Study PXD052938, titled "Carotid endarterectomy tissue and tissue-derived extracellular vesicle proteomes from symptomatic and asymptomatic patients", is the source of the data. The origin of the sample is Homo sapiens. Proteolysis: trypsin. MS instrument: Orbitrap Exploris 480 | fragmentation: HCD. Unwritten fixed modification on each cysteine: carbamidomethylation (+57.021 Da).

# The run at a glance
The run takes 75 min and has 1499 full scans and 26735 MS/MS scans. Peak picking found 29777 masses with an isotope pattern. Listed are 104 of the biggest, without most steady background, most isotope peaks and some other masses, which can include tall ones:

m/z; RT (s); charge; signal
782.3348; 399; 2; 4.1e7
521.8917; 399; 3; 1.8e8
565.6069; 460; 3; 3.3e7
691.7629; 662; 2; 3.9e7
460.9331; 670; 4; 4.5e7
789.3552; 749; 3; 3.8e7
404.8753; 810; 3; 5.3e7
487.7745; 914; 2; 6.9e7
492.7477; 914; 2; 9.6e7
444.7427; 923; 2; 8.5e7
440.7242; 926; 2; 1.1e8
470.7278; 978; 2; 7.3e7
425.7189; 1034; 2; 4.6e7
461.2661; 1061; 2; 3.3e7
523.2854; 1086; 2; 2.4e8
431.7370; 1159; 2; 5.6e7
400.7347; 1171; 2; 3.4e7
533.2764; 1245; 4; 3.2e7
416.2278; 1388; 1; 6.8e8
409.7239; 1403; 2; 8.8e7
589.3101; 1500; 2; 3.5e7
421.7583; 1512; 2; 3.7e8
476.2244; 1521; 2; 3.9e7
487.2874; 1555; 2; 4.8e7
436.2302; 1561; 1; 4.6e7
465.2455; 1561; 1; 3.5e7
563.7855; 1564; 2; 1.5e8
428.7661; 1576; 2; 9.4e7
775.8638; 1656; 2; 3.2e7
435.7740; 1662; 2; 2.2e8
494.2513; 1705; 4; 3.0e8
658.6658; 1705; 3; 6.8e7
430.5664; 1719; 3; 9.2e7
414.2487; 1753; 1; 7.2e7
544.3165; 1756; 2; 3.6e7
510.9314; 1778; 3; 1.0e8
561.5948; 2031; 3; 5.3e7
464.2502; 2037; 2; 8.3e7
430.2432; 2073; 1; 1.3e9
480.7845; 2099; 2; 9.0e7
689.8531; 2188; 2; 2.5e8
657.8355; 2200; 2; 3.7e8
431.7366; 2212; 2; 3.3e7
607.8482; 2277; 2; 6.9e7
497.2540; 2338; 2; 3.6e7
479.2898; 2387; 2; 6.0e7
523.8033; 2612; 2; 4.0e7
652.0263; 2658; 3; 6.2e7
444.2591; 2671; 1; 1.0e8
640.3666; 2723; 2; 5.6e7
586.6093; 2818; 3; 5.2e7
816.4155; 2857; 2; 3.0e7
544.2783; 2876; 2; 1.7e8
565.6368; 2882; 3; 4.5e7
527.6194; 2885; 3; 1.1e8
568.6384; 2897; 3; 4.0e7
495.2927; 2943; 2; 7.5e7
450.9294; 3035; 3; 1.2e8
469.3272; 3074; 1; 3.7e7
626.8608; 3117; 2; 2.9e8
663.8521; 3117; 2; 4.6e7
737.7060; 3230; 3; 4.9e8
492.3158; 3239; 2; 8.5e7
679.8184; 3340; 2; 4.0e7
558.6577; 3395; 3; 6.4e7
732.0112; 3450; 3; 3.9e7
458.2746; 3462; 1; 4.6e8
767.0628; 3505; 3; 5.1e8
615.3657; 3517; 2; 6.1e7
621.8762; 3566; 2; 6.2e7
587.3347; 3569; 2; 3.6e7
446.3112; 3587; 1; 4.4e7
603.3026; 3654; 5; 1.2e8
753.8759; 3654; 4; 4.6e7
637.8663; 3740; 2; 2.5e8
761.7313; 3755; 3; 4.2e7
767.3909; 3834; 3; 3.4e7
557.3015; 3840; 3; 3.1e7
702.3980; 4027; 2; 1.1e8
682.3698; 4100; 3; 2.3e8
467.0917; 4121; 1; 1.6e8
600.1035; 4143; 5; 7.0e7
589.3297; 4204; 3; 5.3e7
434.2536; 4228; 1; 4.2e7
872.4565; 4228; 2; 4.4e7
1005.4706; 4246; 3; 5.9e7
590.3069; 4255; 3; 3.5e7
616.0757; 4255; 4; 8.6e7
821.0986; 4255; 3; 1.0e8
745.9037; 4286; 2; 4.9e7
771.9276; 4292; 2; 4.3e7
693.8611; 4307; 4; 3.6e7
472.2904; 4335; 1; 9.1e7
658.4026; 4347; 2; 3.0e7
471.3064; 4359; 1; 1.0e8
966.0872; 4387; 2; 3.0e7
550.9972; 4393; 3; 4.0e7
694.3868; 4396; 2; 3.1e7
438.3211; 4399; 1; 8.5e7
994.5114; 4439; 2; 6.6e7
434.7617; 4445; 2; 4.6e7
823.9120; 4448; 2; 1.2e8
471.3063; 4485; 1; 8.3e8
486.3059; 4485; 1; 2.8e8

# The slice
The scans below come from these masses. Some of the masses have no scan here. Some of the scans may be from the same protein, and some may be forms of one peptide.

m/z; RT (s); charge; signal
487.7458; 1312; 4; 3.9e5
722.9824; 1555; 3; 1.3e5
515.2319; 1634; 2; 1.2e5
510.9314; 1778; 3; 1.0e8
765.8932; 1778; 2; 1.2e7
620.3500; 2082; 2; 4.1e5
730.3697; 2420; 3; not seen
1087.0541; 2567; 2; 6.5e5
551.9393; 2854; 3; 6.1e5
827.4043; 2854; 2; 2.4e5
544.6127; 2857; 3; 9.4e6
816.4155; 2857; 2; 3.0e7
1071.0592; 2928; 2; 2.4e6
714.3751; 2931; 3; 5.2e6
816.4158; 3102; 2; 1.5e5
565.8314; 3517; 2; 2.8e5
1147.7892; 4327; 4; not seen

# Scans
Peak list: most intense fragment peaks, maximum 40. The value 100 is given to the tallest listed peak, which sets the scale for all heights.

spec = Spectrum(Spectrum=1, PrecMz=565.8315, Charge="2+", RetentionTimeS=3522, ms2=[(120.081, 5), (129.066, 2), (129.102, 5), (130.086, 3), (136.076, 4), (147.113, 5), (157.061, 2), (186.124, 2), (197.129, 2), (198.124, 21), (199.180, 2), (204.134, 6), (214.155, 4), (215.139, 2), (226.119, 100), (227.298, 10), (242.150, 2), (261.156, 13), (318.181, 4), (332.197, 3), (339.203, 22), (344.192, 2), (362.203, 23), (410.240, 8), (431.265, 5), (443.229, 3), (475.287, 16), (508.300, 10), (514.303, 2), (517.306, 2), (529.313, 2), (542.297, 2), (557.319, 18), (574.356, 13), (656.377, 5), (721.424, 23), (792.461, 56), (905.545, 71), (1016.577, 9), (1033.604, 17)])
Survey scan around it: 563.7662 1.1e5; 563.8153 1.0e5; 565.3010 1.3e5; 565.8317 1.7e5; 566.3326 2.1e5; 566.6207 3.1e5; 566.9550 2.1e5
Best candidate: PQIAFVITGGK
Confidence: confident, 99%
From: Collagen alpha-3(VI) chain (COL6A3, P12111)
Identified fragments: y1 = 147.113 | y2 = 204.134 | y3 = 261.156 | y4 = 362.203 | y5 = 475.287 | y6 = 574.356 | y7 = 721.424 | y8 = 792.461 | y9 = 905.545 | y10 = 1033.604 | y10++ = 517.306 | b2 = 226.119 | b3 = 339.203 | b4 = 410.240 | b6 = 656.377 | y1-H2O = 129.102 | y1-NH3 = 130.086 | y2-H2O = 186.124 | y4-H2O = 344.192 | y10-NH3 = 1016.577 | y10-H2O++ = 508.300 | a2 = 198.124 | int IT-H2O = 197.129 | int QI-CO = 214.155 | int IT = 215.139 | int QI = 242.150 | int AFV = 318.181 | int IAF = 332.197 | int IAFV = 431.265 | immonium F = 120.081

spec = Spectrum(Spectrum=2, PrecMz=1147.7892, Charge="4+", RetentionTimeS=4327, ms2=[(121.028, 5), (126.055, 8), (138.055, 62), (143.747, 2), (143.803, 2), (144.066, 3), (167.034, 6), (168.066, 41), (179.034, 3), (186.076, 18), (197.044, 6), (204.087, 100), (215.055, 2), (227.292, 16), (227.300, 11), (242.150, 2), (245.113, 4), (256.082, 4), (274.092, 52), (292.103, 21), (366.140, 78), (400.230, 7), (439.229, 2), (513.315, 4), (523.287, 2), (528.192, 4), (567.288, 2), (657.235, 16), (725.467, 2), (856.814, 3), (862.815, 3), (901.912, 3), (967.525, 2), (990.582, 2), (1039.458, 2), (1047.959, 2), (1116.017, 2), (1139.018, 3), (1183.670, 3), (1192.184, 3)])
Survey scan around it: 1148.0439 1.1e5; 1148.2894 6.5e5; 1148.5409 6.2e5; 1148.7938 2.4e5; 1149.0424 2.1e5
Best candidate: QLINALQIN[Glycan:HexNAc4Hex5NeuAc2]NTAVGHALVLPAGR
Confidence: probable, 90%
From: Collagen alpha-3(VI) chain (COL6A3, P12111)
Identified fragments: y4 = 400.230 | y5 = 513.315 | y7 = 725.467 | y10 = 990.582 | b2 = 242.150 | b5-NH3 = 523.287 | oxonium HexNAc fragment = 138.055 | oxonium HexNAc fragment = 144.066 | oxonium HexNAc-2H2O = 168.066 | oxonium HexNAc-H2O = 186.076 | oxonium HexNAc = 204.087 | oxonium NeuAc-H2O = 274.092 | oxonium NeuAc = 292.103 | oxonium HexHexNAc = 366.140 | oxonium Hex2HexNAc = 528.192 | oxonium HexHexNAcNeuAc = 657.235 | Y1+++ = 862.815 | Y0++ = 1192.184

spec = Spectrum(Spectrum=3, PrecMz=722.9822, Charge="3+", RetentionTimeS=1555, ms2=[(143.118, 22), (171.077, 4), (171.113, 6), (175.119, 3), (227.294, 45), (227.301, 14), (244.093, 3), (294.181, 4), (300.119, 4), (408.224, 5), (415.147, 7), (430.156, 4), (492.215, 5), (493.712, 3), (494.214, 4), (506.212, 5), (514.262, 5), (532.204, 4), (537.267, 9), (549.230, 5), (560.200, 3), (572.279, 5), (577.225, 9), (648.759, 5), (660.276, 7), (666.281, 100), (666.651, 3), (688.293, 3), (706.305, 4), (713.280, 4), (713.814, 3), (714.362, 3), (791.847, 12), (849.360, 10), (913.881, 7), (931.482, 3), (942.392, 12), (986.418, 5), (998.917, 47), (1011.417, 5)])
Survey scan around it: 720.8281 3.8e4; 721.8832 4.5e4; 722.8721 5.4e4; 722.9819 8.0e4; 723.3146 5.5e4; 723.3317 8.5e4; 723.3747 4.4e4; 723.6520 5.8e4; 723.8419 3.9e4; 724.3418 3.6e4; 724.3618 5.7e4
Best candidate: GIP[Oxidation]GEDGYRGYP[Oxidation]GDEGGPGER
Confidence: possible, 40%
From: Collagen alpha-3(VI) chain (COL6A3, P12111), if the peptide is right
Identified fragments: y1 = 175.119 | y6 = 572.279 | y10 = 986.418 | y10++ = 493.712 | y15++ = 791.847 | y16++ = 849.360 | y17++ = 913.881 | y18++ = 942.392 | y19++ = 998.917 | y19+++ = 666.281 | b2 = 171.113 | a2 = 143.118 | int EGG = 244.093 | int P[Oxidation]GE = 300.119 | int P[Oxidation]GED = 415.147

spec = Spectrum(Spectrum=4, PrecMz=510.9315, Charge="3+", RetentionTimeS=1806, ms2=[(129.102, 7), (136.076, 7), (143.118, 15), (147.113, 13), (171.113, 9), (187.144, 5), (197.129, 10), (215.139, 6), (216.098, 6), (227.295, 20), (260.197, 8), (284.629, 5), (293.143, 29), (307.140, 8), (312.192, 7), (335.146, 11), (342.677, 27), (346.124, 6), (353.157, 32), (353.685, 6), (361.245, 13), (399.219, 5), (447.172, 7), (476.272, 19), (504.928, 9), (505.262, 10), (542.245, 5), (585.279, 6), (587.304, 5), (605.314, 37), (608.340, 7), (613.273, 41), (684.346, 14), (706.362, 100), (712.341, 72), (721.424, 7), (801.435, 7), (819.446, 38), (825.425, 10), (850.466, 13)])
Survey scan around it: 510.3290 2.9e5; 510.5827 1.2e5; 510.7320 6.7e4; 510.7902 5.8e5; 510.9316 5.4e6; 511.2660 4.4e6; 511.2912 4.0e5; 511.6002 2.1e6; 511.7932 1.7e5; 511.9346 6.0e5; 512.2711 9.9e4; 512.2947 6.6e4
Best candidate: SQHPYVLTEDTLK
Confidence: confident, 99%
From: Collagen alpha-3(VI) chain (COL6A3, P12111)
Identified fragments: y1 = 147.113 | y2 = 260.197 | y3 = 361.245 | y4 = 476.272 | y5 = 605.314 | y6 = 706.362 | y6++ = 353.685 | y7 = 819.446 | b2 = 216.098 | b3 = 353.157 | b5 = 613.273 | b5++ = 307.140 | b6 = 712.341 | b7 = 825.425 | y1-H2O = 129.102 | y5-H2O = 587.304 | y7-H2O = 801.435 | b3-H2O = 335.146 | a5 = 585.279 | a6 = 684.346 | prec-H2O+++ = 504.928 | int LT-CO = 187.144 | int LT-H2O = 197.129 | int LT = 215.139 | int TED = 346.124 | int TEDT = 447.172 | immonium Y = 136.076 | prec-H2O+++ M+1 = 505.262

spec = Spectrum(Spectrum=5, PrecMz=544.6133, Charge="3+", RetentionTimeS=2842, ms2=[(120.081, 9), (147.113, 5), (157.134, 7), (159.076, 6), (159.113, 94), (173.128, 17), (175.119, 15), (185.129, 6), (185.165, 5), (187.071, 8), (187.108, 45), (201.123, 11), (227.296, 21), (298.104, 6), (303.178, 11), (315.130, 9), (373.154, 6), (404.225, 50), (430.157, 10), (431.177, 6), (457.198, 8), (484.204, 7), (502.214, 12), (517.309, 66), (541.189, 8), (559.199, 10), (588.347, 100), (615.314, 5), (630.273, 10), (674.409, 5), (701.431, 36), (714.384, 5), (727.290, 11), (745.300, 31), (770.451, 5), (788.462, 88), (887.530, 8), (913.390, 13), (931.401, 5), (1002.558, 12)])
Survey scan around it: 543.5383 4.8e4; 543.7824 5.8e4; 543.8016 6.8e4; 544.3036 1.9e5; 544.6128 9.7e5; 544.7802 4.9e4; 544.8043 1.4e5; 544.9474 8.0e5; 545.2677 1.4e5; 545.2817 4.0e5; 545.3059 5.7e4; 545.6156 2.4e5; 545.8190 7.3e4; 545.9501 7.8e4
Best candidate: SVEDAQDVSLALTQR
Confidence: confident, 99%
From: Collagen alpha-3(VI) chain (COL6A3, P12111)
Identified fragments: y1 = 175.119 | y2 = 303.178 | y3 = 404.225 | y4 = 517.309 | y5 = 588.347 | y6 = 701.431 | y7 = 788.462 | y8 = 887.530 | y9 = 1002.558 | b2 = 187.108 | b4 = 431.177 | b5 = 502.214 | b6 = 630.273 | b7 = 745.300 | b9 = 931.401 | y7-H2O = 770.451 | b5-H2O = 484.204 | b7-H2O = 727.290 | b9-H2O = 913.390 | a2 = 159.113 | int LA-CO = 157.134 | int DA-CO = 159.076 | int SL-CO = 173.128 | int LA = 185.129 | int DA = 187.071 | int SL = 201.123 | int DAQ = 315.130 | int DAQD = 430.157

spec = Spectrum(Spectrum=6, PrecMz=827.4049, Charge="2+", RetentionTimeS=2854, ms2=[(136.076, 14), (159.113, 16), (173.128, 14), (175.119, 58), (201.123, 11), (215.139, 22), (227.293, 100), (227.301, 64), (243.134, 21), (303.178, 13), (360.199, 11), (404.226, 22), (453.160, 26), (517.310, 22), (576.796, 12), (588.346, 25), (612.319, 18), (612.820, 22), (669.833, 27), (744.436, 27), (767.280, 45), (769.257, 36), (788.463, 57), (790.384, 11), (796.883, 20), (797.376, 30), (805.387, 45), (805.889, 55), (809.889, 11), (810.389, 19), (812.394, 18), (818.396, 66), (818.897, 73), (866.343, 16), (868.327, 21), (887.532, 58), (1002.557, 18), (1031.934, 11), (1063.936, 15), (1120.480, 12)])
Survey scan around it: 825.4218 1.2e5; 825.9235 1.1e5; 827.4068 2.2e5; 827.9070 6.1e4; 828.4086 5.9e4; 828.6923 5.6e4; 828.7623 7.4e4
Best candidate: unassigned

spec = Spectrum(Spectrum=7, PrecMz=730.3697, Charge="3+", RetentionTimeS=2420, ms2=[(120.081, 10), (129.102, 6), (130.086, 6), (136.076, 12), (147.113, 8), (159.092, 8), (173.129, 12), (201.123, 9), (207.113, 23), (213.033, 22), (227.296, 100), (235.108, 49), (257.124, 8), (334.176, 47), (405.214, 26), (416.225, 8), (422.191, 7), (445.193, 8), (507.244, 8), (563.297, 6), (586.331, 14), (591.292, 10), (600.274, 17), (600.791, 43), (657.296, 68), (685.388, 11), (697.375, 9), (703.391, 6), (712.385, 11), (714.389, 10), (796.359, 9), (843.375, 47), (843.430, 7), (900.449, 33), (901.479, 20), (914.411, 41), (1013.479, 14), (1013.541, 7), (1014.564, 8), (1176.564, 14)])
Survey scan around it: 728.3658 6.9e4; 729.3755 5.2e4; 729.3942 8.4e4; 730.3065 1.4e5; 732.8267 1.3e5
Best candidate: GAQGP[Oxidation]AGP[Oxidation]AGPP[Oxidation]GLIGEQGISGPR
Confidence: unlikely, 35%
From: Collagen alpha-3(VI) chain (COL6A3, P12111), if the peptide is right
Identified fragments: y4 = 416.225 | y6 = 586.331 | y7 = 714.389 | y8 = 843.430 | y9 = 900.449 | y10 = 1013.541 | y14++ = 697.375 | b3 = 257.124 | b10 = 796.359 | b14 = 1176.564

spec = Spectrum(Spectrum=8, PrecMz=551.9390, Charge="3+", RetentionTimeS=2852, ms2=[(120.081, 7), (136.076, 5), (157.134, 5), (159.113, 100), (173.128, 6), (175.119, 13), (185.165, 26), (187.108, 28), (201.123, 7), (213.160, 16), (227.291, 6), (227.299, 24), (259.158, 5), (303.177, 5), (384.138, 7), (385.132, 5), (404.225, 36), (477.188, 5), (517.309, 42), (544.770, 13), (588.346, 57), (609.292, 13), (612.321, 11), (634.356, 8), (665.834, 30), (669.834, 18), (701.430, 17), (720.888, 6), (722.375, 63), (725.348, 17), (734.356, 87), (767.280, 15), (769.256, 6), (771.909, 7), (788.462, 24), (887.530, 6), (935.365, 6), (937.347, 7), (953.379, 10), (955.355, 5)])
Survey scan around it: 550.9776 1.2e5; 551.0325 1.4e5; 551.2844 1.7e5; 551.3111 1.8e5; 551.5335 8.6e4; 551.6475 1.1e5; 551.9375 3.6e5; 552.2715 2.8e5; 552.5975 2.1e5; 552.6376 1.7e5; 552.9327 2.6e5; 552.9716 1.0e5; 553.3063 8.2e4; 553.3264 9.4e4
Relative to scan 5, this peptide measures about 21.98 Da heavier. The peaks in common include scan 5's y1, y2, y3, y4, y5, y6, y7 and y8. Shifted by that mass: that scan's b7 to 767.280, b9 to 953.379.
Best candidate: SVEDAQDVSLALTQR, carrying a sodium ion in place of a proton (+21.982 Da) at an undetermined site
Confidence: probable, 90%
From: Collagen alpha-3(VI) chain (COL6A3, P12111)
Identified fragments: y1 = 175.119 | y2 = 303.177 | y3 = 404.225 | y4 = 517.309 | y4++ = 259.158 | y5 = 588.346 | y6 = 701.430 | y7 = 788.462 | y8 = 887.530 | y12++ = 669.834 | y13++ = 734.356 | b2 = 187.108 | b7 = 767.280 | b9 = 953.379 | y13-H2O++ = 725.348 | b9-H2O = 935.365 | a2 = 159.113 | int SL-CO = 173.128 | int SL = 201.123

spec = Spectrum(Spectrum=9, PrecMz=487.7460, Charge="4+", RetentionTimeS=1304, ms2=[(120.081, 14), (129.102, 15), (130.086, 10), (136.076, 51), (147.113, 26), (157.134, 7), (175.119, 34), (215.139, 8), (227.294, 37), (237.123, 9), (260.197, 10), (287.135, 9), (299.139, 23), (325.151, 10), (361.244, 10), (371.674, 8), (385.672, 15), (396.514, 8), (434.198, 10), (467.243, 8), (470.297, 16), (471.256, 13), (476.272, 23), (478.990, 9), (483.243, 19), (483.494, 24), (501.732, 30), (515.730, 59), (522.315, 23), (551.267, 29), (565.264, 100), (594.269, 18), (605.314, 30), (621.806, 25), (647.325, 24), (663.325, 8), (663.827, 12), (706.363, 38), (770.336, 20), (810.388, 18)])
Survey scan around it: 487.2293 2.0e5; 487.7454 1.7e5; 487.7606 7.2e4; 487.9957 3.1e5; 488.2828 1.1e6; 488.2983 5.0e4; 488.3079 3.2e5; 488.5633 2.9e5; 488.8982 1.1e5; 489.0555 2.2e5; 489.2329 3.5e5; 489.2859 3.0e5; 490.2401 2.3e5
Relative to scan 4, the neutral mass is about 417.18 Da heavier. Shared peaks include that scan's y1, y2, y3, y4, y5 and y6. Moved by the same mass, divided by the ion's charge: scan 4's b3 to 770.336 (b6 here), b5++ to 515.730 (b8++ here).
Best candidate: NM[Oxidation]RSQHPYVLTEDTLK
Confidence: confident, 99%
From: Collagen alpha-3(VI) chain (COL6A3, P12111)
Identified fragments: y1 = 147.113 | y2 = 260.197 | y3 = 361.244 | y4 = 476.272 | y5 = 605.314 | y6 = 706.363 | b6 = 770.336 | b6++ = 385.672 | b7++ = 434.198 | b8++ = 515.730 | b9++ = 565.264 | b10++ = 621.806 | y1-H2O = 129.102 | y1-NH3 = 130.086 | b11-H2O++ = 663.325 | prec-H2O++++ = 483.243 | prec-NH3++++ = 483.494 | int LT = 215.139 | immonium Y = 136.076 | b11-H2O++ M+1 = 663.827

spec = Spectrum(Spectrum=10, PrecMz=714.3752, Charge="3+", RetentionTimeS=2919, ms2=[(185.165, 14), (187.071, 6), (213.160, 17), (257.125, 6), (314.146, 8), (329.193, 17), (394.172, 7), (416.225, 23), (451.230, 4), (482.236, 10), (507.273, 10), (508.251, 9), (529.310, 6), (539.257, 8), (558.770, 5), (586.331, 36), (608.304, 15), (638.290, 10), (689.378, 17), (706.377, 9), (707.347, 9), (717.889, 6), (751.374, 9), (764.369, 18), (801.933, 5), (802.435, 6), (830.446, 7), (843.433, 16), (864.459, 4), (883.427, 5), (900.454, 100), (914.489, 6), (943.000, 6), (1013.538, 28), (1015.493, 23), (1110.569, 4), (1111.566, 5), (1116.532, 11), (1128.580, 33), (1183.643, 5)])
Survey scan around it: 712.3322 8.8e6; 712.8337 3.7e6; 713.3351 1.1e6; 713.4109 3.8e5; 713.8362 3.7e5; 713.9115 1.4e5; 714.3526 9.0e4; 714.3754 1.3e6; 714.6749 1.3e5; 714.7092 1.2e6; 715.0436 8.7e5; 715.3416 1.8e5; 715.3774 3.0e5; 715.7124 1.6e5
Best candidate: GAQGPAGPAGPPGLIGEQGISGPR
Confidence: confident, 99%
From: Collagen alpha-3(VI) chain (COL6A3, P12111)
Identified fragments: y3 = 329.193 | y4 = 416.225 | y5 = 529.310 | y6 = 586.331 | y8 = 843.433 | y9 = 900.454 | y10 = 1013.538 | y10++ = 507.273 | y12 = 1183.643 | y14++ = 689.378 | y15++ = 717.889 | y17++ = 801.933 | y18++ = 830.446 | y20++ = 914.489 | y21++ = 943.000 | b3 = 257.125 | b4 = 314.146 | b6 = 482.236 | b7 = 539.257 | b9 = 707.347 | b10 = 764.369 | b13 = 1015.493 | b14 = 1128.580 | y9-NH3 = 883.427 | b5-NH3 = 394.172 | b14-H2O = 1110.569 | int GE = 187.071 | int PAGPAG = 451.230 | y17++ M+1 = 802.435 | b14-H2O M+1 = 1111.566

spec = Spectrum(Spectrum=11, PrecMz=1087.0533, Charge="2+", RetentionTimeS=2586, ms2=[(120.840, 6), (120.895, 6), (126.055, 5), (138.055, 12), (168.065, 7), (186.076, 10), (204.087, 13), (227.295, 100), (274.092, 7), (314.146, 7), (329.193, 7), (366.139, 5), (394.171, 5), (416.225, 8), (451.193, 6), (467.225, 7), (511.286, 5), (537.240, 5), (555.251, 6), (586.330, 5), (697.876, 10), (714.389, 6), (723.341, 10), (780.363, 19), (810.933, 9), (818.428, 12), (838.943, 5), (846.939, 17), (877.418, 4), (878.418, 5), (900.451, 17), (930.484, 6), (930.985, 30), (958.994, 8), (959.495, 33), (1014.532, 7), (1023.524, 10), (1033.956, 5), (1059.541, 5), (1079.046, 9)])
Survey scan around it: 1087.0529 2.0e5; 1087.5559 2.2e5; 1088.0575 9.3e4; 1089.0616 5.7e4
Best candidate: GAQGP[Oxidation]AGPAGPP[Oxidation]GLIGEQGISGPR
Confidence: unlikely, 35%
From: Collagen alpha-3(VI) chain (COL6A3, P12111), if the peptide is right
Identified fragments: y3 = 329.193 | y4 = 416.225 | y6 = 586.330 | y7 = 714.389 | y9 = 900.451 | y20++ = 930.484 | y21++ = 958.994 | b4 = 314.146 | b7 = 555.251 | b9 = 723.341 | b10 = 780.363 | b11 = 877.418 | b7-H2O = 537.240 | int P[Oxidation]AGPAG = 467.225

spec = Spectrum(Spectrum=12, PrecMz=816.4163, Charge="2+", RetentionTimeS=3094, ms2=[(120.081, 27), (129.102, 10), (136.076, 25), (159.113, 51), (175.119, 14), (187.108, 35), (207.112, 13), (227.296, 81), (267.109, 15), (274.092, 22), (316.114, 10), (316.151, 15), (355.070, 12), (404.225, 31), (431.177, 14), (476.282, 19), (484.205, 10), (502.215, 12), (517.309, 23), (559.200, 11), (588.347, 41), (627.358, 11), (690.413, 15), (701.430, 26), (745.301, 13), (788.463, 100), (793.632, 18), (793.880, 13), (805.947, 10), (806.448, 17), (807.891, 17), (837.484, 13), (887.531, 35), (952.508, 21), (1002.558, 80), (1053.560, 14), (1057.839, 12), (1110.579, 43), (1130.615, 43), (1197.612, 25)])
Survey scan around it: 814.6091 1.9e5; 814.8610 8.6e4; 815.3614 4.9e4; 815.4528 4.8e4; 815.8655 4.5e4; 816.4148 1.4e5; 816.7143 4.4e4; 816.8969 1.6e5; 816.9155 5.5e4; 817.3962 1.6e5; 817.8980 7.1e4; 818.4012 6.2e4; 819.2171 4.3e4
Same neutral mass as scan 5, at another charge, but 4 min later. Shared peaks include that scan's y1, y3, y4, y5, y6, y7, y8 and y9.
Best candidate: SVEDAQDVSLALTQR
Confidence: confident, 99%
From: Collagen alpha-3(VI) chain (COL6A3, P12111)
Identified fragments: y1 = 175.119 | y3 = 404.225 | y4 = 517.309 | y5 = 588.347 | y6 = 701.430 | y7 = 788.463 | y8 = 887.531 | y9 = 1002.558 | y10 = 1130.615 | b2 = 187.108 | b3 = 316.151 | b4 = 431.177 | b5 = 502.215 | b7 = 745.301 | b5-H2O = 484.205 | a2 = 159.113 | int EDA = 316.114

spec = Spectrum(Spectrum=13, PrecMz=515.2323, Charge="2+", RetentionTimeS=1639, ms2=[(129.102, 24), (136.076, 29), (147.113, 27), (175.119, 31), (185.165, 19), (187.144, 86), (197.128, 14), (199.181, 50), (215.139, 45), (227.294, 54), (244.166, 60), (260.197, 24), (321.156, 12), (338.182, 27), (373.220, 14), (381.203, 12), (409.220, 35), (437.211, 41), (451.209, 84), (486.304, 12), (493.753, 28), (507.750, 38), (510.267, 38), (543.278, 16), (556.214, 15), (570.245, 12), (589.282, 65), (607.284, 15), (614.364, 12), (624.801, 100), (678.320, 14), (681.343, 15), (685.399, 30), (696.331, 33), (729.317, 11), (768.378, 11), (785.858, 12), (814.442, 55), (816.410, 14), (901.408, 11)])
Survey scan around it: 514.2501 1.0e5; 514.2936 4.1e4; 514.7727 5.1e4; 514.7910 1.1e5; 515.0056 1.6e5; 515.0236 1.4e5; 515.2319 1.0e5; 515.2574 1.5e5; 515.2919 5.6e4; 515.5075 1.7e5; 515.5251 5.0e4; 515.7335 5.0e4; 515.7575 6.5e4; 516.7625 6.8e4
Best candidate: [Gln->pyro-Glu]-QLDM[Oxidation]SPDPK
Confidence: probable, 90%
From: Collagen alpha-3(VI) chain (COL6A3, P12111)
Identified fragments: y1 = 147.113 | y2 = 244.166 | y5 = 543.278 | y1-H2O = 129.102 | y8-NH3 = 901.408 | y8-NH3++ = 451.209 | b5-H2O = 556.214 | a2 = 197.128
Apparently also in the isolation window: RHEM[Oxidation]PPHIYAIADTAYR/4 at m/z 515.01, with y1 = 175.119 | y2 = 338.182 | y3 = 409.220 | y4 = 510.267 | b4 = 570.245 | y6 = 696.331

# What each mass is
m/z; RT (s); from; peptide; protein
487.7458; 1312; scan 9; NM[Oxidation]RSQHPYVLTEDTLK; COL6A3
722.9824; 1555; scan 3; GIP[Oxidation]GEDGYRGYP[Oxidation]GDEGGPGER (only a guess); COL6A3, if the peptide is right
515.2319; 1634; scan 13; [Gln->pyro-Glu]-QLDM[Oxidation]SPDPK; COL6A3
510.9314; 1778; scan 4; SQHPYVLTEDTLK; COL6A3
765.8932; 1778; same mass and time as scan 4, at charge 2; SQHPYVLTEDTLK; COL6A3
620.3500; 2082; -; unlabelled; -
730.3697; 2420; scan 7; GAQGP[Oxidation]AGP[Oxidation]AGPP[Oxidation]GLIGEQGISGPR (only a guess); COL6A3, if the peptide is right
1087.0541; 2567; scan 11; GAQGP[Oxidation]AGPAGPP[Oxidation]GLIGEQGISGPR (only a guess); COL6A3, if the peptide is right
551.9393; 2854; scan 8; SVEDAQDVSLALTQR, carrying a sodium ion in place of a proton (+21.982 Da) at an undetermined site; COL6A3
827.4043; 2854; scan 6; unlabelled; -
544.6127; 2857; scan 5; SVEDAQDVSLALTQR; COL6A3
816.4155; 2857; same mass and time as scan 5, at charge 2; SVEDAQDVSLALTQR; COL6A3
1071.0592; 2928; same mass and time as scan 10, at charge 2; GAQGPAGPAGPPGLIGEQGISGPR; COL6A3
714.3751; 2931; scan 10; GAQGPAGPAGPPGLIGEQGISGPR; COL6A3
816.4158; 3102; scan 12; SVEDAQDVSLALTQR; COL6A3
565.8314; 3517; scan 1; PQIAFVITGGK; COL6A3
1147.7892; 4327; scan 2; QLINALQIN[Glycan:HexNAc4Hex5NeuAc2]NTAVGHALVLPAGR; COL6A3

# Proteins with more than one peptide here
- Scans 1, 2, 4, 5, 8, 9, 10, 12 and 13: 7 peptides of Collagen alpha-3(VI) chain (COL6A3, P12111). These scans cover residues 1744-1769, 1916-1931, 2228-2251, 2550-2572 and 2648-2656 of its 3177 residues. Scans 3, 7 and 11 may belong here too.